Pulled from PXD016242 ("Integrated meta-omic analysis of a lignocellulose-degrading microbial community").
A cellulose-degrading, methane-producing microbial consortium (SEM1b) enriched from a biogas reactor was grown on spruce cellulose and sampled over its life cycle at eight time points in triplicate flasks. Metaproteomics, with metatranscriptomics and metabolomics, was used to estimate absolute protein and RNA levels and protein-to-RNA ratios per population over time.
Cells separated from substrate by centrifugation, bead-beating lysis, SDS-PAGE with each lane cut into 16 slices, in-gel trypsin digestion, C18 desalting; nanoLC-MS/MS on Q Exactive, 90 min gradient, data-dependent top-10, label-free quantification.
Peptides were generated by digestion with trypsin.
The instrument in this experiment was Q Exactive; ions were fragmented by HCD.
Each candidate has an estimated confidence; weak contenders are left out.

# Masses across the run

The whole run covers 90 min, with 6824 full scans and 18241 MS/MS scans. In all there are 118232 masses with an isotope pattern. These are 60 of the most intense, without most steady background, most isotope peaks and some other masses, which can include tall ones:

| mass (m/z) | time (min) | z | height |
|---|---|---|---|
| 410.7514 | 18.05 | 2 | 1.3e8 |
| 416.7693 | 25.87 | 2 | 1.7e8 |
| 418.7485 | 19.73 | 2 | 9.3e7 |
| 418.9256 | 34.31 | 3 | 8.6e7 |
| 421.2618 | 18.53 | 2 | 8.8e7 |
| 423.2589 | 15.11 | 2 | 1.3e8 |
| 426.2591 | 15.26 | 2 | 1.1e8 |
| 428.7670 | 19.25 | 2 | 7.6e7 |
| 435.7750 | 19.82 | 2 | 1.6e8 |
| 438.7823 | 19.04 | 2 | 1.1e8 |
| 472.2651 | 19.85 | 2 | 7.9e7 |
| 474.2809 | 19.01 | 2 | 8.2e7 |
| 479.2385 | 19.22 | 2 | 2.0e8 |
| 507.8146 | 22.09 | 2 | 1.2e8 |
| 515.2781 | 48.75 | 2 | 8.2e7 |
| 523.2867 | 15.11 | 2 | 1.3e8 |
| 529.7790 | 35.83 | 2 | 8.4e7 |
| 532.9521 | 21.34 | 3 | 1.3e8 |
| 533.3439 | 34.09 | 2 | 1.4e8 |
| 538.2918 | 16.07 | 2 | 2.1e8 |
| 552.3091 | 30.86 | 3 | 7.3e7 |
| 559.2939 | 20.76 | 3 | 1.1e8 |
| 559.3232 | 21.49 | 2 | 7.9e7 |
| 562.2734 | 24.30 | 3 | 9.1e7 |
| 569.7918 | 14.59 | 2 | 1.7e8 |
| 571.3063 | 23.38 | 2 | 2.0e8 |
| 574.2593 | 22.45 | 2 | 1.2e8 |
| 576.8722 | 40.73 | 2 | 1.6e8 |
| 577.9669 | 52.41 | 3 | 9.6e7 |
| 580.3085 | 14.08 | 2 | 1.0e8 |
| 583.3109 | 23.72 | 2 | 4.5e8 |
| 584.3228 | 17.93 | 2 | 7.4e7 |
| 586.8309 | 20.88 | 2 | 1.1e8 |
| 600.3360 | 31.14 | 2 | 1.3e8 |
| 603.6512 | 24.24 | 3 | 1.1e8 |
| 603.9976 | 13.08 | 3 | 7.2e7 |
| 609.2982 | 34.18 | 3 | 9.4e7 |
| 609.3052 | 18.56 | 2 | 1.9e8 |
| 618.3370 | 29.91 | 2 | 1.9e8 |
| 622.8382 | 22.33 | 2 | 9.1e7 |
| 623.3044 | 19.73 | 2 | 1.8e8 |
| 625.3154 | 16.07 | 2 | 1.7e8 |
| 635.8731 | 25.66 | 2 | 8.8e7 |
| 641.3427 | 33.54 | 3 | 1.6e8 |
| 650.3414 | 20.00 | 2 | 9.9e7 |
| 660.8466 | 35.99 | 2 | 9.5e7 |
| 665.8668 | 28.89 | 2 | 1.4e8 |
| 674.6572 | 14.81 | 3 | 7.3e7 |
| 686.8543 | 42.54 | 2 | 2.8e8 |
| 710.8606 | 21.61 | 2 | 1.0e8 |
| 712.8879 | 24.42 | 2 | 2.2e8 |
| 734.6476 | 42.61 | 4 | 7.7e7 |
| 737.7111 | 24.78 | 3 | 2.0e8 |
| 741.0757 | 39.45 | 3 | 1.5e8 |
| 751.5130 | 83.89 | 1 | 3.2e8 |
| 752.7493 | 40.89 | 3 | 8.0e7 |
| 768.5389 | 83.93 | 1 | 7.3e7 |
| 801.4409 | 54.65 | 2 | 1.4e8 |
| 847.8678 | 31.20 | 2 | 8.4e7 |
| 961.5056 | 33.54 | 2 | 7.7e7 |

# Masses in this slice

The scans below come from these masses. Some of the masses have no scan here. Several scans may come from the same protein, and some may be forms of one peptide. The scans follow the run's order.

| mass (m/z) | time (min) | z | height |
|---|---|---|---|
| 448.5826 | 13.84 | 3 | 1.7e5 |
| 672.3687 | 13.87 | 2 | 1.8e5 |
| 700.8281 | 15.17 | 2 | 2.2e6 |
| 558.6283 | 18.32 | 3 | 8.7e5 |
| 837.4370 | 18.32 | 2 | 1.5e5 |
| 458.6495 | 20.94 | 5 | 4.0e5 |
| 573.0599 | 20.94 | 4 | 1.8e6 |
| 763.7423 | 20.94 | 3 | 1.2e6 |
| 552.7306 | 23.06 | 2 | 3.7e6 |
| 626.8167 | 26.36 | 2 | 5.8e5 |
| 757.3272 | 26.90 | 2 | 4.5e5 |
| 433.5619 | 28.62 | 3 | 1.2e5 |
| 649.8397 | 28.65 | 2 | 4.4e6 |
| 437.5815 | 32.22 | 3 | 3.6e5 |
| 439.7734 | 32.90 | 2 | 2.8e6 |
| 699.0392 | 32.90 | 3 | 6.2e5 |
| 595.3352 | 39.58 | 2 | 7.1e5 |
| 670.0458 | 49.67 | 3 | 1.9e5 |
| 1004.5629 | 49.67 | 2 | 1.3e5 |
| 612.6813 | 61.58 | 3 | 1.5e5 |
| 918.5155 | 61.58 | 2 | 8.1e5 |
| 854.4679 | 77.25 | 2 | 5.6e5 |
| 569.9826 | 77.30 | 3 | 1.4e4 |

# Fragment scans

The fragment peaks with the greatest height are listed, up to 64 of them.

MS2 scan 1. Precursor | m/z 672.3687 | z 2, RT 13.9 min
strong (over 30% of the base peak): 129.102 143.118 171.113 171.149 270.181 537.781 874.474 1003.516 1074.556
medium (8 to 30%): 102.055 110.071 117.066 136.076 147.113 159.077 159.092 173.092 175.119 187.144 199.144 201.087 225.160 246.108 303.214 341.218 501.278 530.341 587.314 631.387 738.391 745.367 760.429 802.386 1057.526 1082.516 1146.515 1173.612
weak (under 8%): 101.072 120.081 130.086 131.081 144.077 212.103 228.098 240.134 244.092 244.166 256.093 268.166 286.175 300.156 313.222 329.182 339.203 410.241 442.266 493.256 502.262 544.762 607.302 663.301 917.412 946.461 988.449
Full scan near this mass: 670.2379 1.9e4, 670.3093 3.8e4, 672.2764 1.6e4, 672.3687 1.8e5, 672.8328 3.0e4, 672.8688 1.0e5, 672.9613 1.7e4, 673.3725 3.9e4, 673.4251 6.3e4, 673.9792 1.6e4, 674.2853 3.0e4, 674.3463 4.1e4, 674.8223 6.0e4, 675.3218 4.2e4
Matches:
1. GLVAENETNIRK | high
Source protein: 3-phosphoshikimate 1-carboxyvinyltransferase (aroA, A3DGD9, Acetivibrio thermocellus)
Fragment ions:
mz,ion
171.113,b2
270.181,b3
1074.556,y9
874.474,y7
143.118,a2
1003.516,y8
537.781,y9++
129.102,y1-H2O
201.087,internal-AE
587.314,y10++
102.055,imm. E
631.387,y5
760.429,y6
1173.612,y10
147.113,y1
1057.526,y9-NH3
341.218,b4
530.341,y4
173.092,internal-AE-CO
303.214,y2
493.256,y8-H2O++
244.092,internal-EN
130.086,y1-NH3
300.156,internal-VAE
313.222,a4
329.182,internal-TNI
502.262,y8++

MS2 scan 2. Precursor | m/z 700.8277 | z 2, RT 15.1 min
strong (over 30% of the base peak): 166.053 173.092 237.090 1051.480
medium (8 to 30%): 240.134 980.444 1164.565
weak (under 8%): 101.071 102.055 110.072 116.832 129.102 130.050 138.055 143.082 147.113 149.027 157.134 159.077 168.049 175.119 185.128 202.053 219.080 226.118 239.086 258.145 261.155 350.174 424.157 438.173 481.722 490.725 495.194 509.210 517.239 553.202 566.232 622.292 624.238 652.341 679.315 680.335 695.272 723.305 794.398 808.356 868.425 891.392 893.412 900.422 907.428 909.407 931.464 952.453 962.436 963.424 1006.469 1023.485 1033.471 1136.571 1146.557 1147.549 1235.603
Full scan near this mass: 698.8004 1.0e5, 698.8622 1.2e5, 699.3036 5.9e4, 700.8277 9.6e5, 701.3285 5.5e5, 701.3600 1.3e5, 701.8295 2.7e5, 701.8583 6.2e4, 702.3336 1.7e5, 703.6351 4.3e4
Matches:
1. GTVVEGHNDAAIAM[+15.9949] | high
Source protein: 3-phosphoshikimate 1-carboxyvinyltransferase (aroA, A3DGD9, Acetivibrio thermocellus)
Fragment ions:
mz,ion
166.053,y1
237.090,y2
173.092,y2-CH4SO
1051.480,b11
1164.565,b12
980.444,b10
240.134,b3-H2O
1235.603,b13
909.407,b9
1023.485,a11
350.174,y3
1033.471,b11-H2O
110.072,imm. H
680.335,b7
1136.571,a12
258.145,b3
157.134,internal-AI-CO
652.341,a7
1147.549,b12-NH3
219.080,y2-H2O
185.128,internal-AI
438.173,internal-EGHN
952.453,a10
963.424,b10-NH3
517.239,b11-H2O++
159.077,b2
962.436,b10-H2O
102.055,imm. E
1146.557,b12-H2O
143.082,internal-AA
481.722,b10-H2O++
424.157,internal-GHND
490.725,b10++
891.392,b9-H2O

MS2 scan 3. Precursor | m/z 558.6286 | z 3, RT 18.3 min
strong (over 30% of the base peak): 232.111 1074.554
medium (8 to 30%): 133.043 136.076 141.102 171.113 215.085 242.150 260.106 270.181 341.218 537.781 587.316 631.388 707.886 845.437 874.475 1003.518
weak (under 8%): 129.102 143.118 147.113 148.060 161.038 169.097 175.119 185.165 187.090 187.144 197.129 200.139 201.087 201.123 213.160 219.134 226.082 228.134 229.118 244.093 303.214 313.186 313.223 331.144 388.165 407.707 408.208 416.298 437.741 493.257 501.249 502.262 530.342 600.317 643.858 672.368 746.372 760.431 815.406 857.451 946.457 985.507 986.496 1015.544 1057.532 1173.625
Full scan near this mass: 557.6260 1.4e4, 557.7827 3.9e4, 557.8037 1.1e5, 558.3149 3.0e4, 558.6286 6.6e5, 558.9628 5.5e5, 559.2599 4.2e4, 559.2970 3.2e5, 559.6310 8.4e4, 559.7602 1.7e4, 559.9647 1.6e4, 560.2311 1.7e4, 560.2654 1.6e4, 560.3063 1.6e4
Compared with scan 1, this peptide measures about 330.14 Da heavier. The peaks in common include that scan's y6, y7, y8, y8++, y9, y9++, y10 and y10++. Shifted by that mass: that scan's b2 to 501.249 (b5 here), b3 to 600.317 (b6 here).
Matches:
1. C[+57.0215]VAGLVAENETNIRK | high
Source protein: 3-phosphoshikimate 1-carboxyvinyltransferase (aroA, A3DGD9, Acetivibrio thermocellus)
Fragment ions:
mz,ion
232.111,a2
1074.554,y9
242.150,internal-AGL
260.106,b2
874.475,y7
1003.518,y8
631.388,y5
133.043,a1
707.886,y13++
537.781,y9++
171.113,internal-VA
341.218,internal-VAGL
270.181,internal-GLV
587.316,y10++
143.118,internal-VA-CO
760.431,y6
331.144,b3
1173.625,y10
672.368,y12++
129.102,y1-H2O
185.165,internal-LV-CO
1057.532,y9-NH3
530.342,y4
501.249,b5
303.214,y2
201.087,internal-AE
437.741,y7++
986.496,y8-NH3
857.451,y7-NH3
147.113,y1
213.160,internal-LV
200.139,y3-NH3++
388.165,b4
502.262,y8++
228.134,internal-NI
226.082,internal-EN-H2O
244.093,internal-EN
416.298,y3
985.507,y8-H2O
643.858,y11++
493.257,y8-H2O++
600.317,b6

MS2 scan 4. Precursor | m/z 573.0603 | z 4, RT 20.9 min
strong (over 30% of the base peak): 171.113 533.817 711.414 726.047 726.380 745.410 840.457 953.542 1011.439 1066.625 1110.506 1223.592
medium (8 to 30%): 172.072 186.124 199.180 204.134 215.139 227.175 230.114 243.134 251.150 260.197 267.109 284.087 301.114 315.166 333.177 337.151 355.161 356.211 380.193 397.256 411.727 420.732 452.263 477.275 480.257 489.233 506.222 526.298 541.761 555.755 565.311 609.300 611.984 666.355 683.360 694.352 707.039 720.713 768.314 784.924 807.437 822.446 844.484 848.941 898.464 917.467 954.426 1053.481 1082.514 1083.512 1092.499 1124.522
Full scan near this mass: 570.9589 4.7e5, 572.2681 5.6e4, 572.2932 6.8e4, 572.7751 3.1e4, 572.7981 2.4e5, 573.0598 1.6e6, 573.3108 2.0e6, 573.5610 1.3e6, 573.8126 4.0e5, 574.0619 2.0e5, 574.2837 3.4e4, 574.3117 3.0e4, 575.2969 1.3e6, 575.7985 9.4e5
Matches:
1. LGATLHETEDGVIIEGKEHLK | high
Source protein: 3-phosphoshikimate 1-carboxyvinyltransferase (aroA, A3DGD9, Acetivibrio thermocellus)
Fragment ions:
mz,ion
840.457,y7
953.542,y8
711.414,y6
726.380,y20+++ M+1
171.113,b2
1223.592,b12
726.047,y20+++
1066.625,y9
533.817,y9++
477.275,y8++
822.446,y7-H2O
397.256,y3
199.180,internal-II-CO
611.984,y16+++
230.114,internal-GAT
917.467,y16++
411.727,y7-H2O++
1124.522,b11
848.941,y15++
251.150,internal-LH
526.298,y4
260.197,y2
267.109,internal-HE
356.211,y6++
186.124,internal-GK
227.175,internal-II
707.039,y19+++
215.139,internal-TL
243.134,internal-IE
380.193,internal-LHE
420.732,y7++
315.166,internal-EGK
683.360,y18+++

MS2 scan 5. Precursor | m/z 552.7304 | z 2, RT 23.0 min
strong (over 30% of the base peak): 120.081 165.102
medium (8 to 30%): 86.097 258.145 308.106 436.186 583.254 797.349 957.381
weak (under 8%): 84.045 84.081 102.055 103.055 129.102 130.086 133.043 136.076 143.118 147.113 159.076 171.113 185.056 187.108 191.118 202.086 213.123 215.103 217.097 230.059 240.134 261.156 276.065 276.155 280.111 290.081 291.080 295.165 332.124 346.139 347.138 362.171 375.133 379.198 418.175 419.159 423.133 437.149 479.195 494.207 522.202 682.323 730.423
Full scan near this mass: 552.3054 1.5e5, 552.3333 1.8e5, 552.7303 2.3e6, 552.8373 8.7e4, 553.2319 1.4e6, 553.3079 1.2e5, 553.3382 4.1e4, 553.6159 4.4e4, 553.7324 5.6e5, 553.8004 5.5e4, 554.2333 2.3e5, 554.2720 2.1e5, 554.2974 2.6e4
Matches:
1. FC[+57.0215]DVFC[+57.0215]EK | high
Source protein: Imidazolonepropionase (hutI, A0A1H3AAN3, Tepidimicrobium xylanilyticum)
Fragment ions:
mz,ion
120.081,imm. F
797.349,y6
583.254,y4
436.186,y3
258.145,y2-H2O
308.106,b2
957.381,y7
129.102,y1-H2O
682.323,y5
133.043,imm. C(cam)
276.065,internal-C[+57.0215]D
147.113,y1
423.133,b3
280.111,a2
84.081,imm. K-NH3
276.155,y2
375.133,internal-C[+57.0215]DV
130.086,y1-NH3
215.103,internal-DV
290.081,internal-C[+57.0215]E
522.202,b4
362.171,internal-DVF
437.149,internal-FC[+57.0215]E
494.207,a4
187.108,internal-DV-CO
479.195,y7++
102.055,imm. E
418.175,y3-H2O
419.159,y3-NH3
84.045,imm. E-H2O

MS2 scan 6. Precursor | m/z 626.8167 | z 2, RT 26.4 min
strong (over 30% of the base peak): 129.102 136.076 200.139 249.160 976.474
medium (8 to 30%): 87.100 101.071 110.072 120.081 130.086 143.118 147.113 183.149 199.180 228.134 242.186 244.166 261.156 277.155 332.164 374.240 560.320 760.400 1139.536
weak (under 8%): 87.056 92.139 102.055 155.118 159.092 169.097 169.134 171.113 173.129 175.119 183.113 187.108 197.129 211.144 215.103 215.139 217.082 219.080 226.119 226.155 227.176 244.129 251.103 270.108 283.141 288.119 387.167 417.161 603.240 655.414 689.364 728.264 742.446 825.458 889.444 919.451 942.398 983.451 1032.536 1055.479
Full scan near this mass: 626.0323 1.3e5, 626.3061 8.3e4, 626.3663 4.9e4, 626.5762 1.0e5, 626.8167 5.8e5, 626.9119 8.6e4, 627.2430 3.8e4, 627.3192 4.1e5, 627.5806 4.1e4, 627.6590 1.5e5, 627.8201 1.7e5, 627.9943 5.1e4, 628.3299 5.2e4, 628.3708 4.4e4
Matches:
1. IYSEAEWLNK | high
Source protein: GTPase Der (der, A0A1H2YV86, Tepidimicrobium xylanilyticum)
Fragment ions:
mz,ion
136.076,imm. Y
129.102,y1-H2O
249.160,a2
200.139,internal-LN-CO
976.474,y8
277.155,b2
147.113,y1
261.156,y2
228.134,internal-LN
374.240,y3
560.320,y4
130.086,y1-NH3
1139.536,y9
760.400,y6
159.092,imm. W
217.082,internal-SE
102.055,imm. E
417.161,internal-SEAE
288.119,internal-SEA
251.103,internal-YS
889.444,y7
689.364,y5
270.108,internal-SEA-H2O
387.167,internal-AEW
244.129,y2-NH3
87.056,imm. N

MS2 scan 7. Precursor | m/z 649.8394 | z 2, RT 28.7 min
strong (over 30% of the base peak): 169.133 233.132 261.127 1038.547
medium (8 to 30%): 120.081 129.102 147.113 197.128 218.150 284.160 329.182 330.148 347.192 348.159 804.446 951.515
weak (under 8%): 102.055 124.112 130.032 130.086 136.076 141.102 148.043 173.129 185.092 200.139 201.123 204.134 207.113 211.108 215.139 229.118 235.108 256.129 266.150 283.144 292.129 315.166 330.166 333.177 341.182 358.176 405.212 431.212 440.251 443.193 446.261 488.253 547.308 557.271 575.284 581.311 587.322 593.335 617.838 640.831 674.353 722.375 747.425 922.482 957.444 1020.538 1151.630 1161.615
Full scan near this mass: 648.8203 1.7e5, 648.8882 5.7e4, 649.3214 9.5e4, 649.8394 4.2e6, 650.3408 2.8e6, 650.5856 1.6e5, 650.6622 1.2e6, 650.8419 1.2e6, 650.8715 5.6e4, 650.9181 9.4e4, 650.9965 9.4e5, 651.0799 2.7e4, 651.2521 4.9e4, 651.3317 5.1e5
Matches:
1. M[+15.9949]LSFGVTTVEAK | high
Source protein: Imidazolonepropionase (hutI, A0A1H3AAN3, Tepidimicrobium xylanilyticum)
Fragment ions:
mz,ion
233.132,a2
261.127,b2
1038.547,y10
804.446,y8
951.515,y9
197.128,b2-CH4SO
218.150,y2
348.159,b3
129.102,y1-H2O
330.148,b3-H2O
347.192,y3
147.113,y1
284.160,b3-CH4SO
120.081,imm. F
329.182,y3-H2O
446.261,y4
547.308,y5
747.425,y7
201.123,y2-NH3
130.086,y1-NH3
1151.630,y11
617.838,precursor-CH4SO++
207.113,internal-SF-CO
200.139,y2-H2O
292.129,internal-SFG
1020.538,y10-H2O
229.118,internal-VE
587.322,b6-CH4SO
431.212,internal-TTVE
405.212,internal-LSFG
488.253,b5-CH4SO
235.108,internal-SF
640.831,precursor-H2O++
102.055,imm. E
330.166,y3-NH3
211.108,internal-VE-H2O

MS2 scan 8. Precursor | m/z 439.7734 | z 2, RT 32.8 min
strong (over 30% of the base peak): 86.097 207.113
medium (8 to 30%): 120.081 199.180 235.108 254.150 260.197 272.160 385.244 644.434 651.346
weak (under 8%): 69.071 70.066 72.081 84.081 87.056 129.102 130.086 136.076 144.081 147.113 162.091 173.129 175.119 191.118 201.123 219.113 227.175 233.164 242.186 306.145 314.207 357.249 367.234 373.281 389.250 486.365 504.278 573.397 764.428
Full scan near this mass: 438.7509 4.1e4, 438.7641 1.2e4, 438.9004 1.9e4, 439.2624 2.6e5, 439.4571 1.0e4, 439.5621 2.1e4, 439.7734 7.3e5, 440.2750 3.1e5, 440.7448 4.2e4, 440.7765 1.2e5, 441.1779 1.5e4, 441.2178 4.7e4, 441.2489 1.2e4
Matches:
1. SFASLLLK | low
2. SFASLILK | low
Mass alone cannot separate the I and L versions.
Source protein: Imidazolonepropionase (hutI, A0A1H3AAN3, Tepidimicrobium xylanilyticum)
Fragment ions (top candidate):
mz,ion
207.113,a2
86.097,imm. L/I
120.081,imm. F
644.434,y6
199.180,internal-LL-CO
235.108,b2
254.150,internal-ASL-H2O
260.197,y2
272.160,internal-ASL
385.244,internal-ASLL
147.113,y1
573.397,y5
201.123,internal-SL
129.102,y1-H2O
227.175,internal-LL
373.281,y3
314.207,y6-NH3++
130.086,y1-NH3
84.081,imm. K-NH3
191.118,internal-FA-CO
219.113,internal-FA
486.365,y4
306.145,b3
242.186,y2-H2O
173.129,internal-SL-CO

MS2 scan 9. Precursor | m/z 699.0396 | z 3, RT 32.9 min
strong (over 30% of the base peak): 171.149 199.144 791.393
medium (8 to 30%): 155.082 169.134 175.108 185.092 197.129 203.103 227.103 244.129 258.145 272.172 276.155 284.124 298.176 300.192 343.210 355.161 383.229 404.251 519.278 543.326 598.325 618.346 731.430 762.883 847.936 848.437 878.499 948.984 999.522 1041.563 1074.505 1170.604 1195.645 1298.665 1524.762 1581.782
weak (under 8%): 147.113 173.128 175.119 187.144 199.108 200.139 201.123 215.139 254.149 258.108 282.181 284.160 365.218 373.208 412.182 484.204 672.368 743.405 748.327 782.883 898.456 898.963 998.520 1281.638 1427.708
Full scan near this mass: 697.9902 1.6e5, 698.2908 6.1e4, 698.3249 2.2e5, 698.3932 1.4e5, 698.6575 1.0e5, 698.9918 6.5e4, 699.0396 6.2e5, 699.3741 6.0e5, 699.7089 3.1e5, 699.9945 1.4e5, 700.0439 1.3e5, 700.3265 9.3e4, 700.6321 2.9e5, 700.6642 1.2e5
Matches:
1. VVTTLGPEQEYFLVDKEK | high
Source protein: Glutamine synthetase type III-like protein (Cthe_1539, A3DFN7, Acetivibrio thermocellus)
Fragment ions:
mz,ion
171.149,a2
199.144,b2
791.393,y13++
762.883,y12++
519.278,y4
1041.563,y8
878.499,y7
848.437,y14++ M+1
618.346,y5
731.430,y6
404.251,y3
847.936,y14++
1170.604,y9
185.092,internal-TT-H2O
203.103,internal-TT
1581.782,y13
948.984,y16++
1298.665,y10
227.103,internal-PE
1524.762,y12
284.124,internal-GPE
355.161,internal-PEQ
155.082,internal-GP
197.129,internal-TL-H2O
258.145,y2-H2O
175.108,internal-TT-CO
244.129,internal-DK
383.229,b4-H2O
276.155,y2
300.192,b3
187.144,internal-TL-CO
898.963,y15++ M+1
147.113,y1
1427.708,y11
201.123,internal-VT
1281.638,y10-NH3
412.182,internal-GPEQ
898.456,y15++
215.139,internal-TL
282.181,b3-H2O
199.108,internal-PE-CO
173.128,internal-VT-CO
998.520,y17++
782.883,y13-NH3++
258.108,internal-EQ
484.204,internal-PEQE
373.208,internal-TTLG

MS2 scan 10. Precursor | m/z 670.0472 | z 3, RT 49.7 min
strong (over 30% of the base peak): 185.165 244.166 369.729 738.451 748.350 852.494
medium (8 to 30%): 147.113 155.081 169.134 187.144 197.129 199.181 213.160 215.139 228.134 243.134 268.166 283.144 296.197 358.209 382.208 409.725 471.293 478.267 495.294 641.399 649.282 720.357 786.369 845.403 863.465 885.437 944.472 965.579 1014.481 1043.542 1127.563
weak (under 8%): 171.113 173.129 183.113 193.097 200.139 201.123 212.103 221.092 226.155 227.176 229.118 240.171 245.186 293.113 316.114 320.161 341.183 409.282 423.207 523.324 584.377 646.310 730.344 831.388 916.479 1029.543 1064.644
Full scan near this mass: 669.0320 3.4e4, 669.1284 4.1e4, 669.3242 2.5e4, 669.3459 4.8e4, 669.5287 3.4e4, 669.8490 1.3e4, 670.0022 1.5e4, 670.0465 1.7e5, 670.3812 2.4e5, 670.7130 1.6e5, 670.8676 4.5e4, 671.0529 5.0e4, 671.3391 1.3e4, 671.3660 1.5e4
Matches:
1. VGYEEGLPVVINPGIINPK | high
Source protein: Oxidoreductase (Cst_c00190, L7VK05, Thermoclostridium stercorarium)
Fragment ions:
mz,ion
738.451,y7
369.729,y7++
185.165,internal-VI-CO
748.350,b7
852.494,y8
244.166,y2
213.160,internal-VI
944.472,b9
358.209,y3
228.134,internal-IN
169.134,internal-PV-CO
296.197,internal-PVV
495.294,internal-PGIIN
197.129,internal-PV
471.293,y4
641.399,y6
268.166,internal-GLP
1043.542,b10
965.579,y9
382.208,internal-INPG
720.357,a7
845.403,b8
199.181,internal-II-CO
147.113,y1
155.081,internal-PG
193.097,internal-GY-CO
341.183,y3-NH3
293.113,internal-YE
226.155,y2-H2O
730.344,b7-H2O
1064.644,y10
584.377,y5
916.479,a9
409.282,internal-LPVV
221.092,internal-GY
212.103,internal-NP
320.161,b3
523.324,internal-PVVIN
227.176,internal-II
171.113,internal-GL
200.139,internal-IN-CO
316.114,internal-EEG

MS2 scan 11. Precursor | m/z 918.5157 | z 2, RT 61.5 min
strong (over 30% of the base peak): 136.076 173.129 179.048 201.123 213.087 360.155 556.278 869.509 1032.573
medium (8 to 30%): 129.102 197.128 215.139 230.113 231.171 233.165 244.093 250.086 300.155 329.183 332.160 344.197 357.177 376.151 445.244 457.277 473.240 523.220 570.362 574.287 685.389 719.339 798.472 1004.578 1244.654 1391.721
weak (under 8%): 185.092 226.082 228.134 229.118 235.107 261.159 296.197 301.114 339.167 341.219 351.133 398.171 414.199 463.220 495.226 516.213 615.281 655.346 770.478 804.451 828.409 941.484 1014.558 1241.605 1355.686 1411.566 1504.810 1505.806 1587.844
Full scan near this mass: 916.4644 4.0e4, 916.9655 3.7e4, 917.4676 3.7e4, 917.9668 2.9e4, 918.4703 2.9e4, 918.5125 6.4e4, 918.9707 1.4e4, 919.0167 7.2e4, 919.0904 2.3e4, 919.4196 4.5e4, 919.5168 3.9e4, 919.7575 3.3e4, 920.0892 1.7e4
Matches:
1. KTQVLDIAYPDFITVL | high
Source protein: 3-phosphoshikimate 1-carboxyvinyltransferase (aroA, A3DGD9, Acetivibrio thermocellus)
Fragment ions:
mz,ion
1032.573,b9
360.155,internal-PDF
869.509,b8
136.076,imm. Y
1244.654,b11
1391.721,b12
332.160,internal-AYP
798.472,b7
231.171,y2
473.240,internal-PDFI
685.389,b6
570.362,b5
445.244,internal-IAYP
523.220,internal-YPDF
376.151,internal-YPD
574.287,internal-PDFIT
1004.578,a9
457.277,b4
300.155,internal-DIA
329.183,internal-TQV
1505.806,b13 M+1
1014.558,b9-H2O
341.219,internal-QVL
804.451,y7
1504.810,b13
1587.844,b14-H2O
770.478,a7
463.220,internal-DIAY

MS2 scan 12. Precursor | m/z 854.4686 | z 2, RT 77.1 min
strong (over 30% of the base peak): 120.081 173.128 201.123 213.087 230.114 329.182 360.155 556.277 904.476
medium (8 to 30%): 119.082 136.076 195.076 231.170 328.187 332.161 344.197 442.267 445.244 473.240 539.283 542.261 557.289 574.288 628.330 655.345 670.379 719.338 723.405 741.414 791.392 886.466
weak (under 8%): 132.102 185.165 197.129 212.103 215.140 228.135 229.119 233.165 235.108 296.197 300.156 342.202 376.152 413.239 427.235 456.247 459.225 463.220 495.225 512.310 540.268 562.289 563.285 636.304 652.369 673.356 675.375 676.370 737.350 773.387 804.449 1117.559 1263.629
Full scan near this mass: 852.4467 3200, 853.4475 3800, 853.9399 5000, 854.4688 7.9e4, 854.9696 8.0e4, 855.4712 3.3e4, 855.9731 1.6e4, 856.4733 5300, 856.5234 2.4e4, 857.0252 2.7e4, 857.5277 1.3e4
Against scan 11, this peptide measures about 128.09 Da lighter. Shared peaks include scan 11's y2 and y7. Moved by the same mass: scan 11's b4 to 329.182 (b3 here), b5 to 442.267 (b4 here), b6 to 557.289 (b5 here), b7 to 670.379 (b6 here), b8 to 741.414 (b7 here).
Matches:
1. TQVLDIAYPDFITVL | high
Source protein: 3-phosphoshikimate 1-carboxyvinyltransferase (aroA, A3DGD9, Acetivibrio thermocellus)
Fragment ions:
mz,ion
230.114,b2
360.155,internal-PDF
329.182,b3
213.087,b2-NH3
173.128,internal-TV-CO
120.081,imm. F
201.123,internal-TV
904.476,b8
557.289,b5
473.240,internal-PDFI
741.414,b7
231.170,y2
574.288,internal-PDFIT
445.244,internal-IAYP
332.161,internal-AYP
723.405,b7-H2O
136.076,imm. Y
886.466,b8-H2O
539.283,b5-H2O
328.187,internal-VLD
442.267,b4
670.379,b6
197.129,internal-IT-H2O
456.247,internal-QVLD
652.369,b6-H2O
804.449,y7
300.156,internal-DIA
463.220,internal-DIAY
376.152,internal-YPD
229.119,internal-LD
673.356,internal-PDFITV
235.108,internal-AY
413.239,internal-LDIA
228.135,internal-QV
342.202,internal-LDI
1263.629,b11
132.102,y1
215.140,internal-IT
212.103,b2-H2O
540.268,b5-NH3

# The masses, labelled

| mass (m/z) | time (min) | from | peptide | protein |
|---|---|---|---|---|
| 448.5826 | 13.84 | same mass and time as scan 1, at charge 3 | GLVAENETNIRK | aroA |
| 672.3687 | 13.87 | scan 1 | GLVAENETNIRK | aroA |
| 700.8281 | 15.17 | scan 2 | GTVVEGHNDAAIAM[+15.9949] | aroA |
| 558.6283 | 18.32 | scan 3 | C[+57.0215]VAGLVAENETNIRK | aroA |
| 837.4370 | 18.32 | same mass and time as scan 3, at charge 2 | C[+57.0215]VAGLVAENETNIRK | aroA |
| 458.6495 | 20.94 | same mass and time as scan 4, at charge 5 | LGATLHETEDGVIIEGKEHLK | aroA |
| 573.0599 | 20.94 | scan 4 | LGATLHETEDGVIIEGKEHLK | aroA |
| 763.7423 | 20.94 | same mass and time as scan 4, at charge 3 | LGATLHETEDGVIIEGKEHLK | aroA |
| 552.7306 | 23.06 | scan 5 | FC[+57.0215]DVFC[+57.0215]EK | hutI |
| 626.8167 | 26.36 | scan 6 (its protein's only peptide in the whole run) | IYSEAEWLNK | der (rests on one peptide) |
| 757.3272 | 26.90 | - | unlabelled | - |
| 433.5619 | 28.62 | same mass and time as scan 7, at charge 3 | M[+15.9949]LSFGVTTVEAK | hutI |
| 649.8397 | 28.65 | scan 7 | M[+15.9949]LSFGVTTVEAK | hutI |
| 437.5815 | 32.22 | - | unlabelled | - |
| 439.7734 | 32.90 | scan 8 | SFASLLLK (I or L uncertain) | hutI |
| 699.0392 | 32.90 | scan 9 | VVTTLGPEQEYFLVDKEK | Glutamine synthetase type III-like protein (A3DFN7) |
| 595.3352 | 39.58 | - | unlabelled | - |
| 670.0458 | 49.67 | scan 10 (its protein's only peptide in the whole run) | VGYEEGLPVVINPGIINPK | Oxidoreductase (L7VK05) (rests on one peptide) |
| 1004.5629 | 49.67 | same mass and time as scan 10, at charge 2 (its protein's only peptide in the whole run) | VGYEEGLPVVINPGIINPK | Oxidoreductase (L7VK05) (rests on one peptide) |
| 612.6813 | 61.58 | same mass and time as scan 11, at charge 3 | KTQVLDIAYPDFITVL | aroA |
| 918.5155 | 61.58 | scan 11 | KTQVLDIAYPDFITVL | aroA |
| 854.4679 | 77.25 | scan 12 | TQVLDIAYPDFITVL | aroA |
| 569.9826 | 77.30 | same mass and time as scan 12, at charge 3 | TQVLDIAYPDFITVL | aroA |

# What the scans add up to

- Scans 1, 2, 3, 4, 11 and 12: 6 peptides of 3-phosphoshikimate 1-carboxyvinyltransferase (aroA, A3DGD9, Acetivibrio thermocellus). These scans cover residues 354-388 and 391-420 of its 423 residues.
- Scans 5, 7 and 8: 3 peptides of Imidazolonepropionase (hutI, A0A1H3AAN3, Tepidimicrobium xylanilyticum). These scans cover residues 140-151, 221-228 and 344-351 of its 422 residues.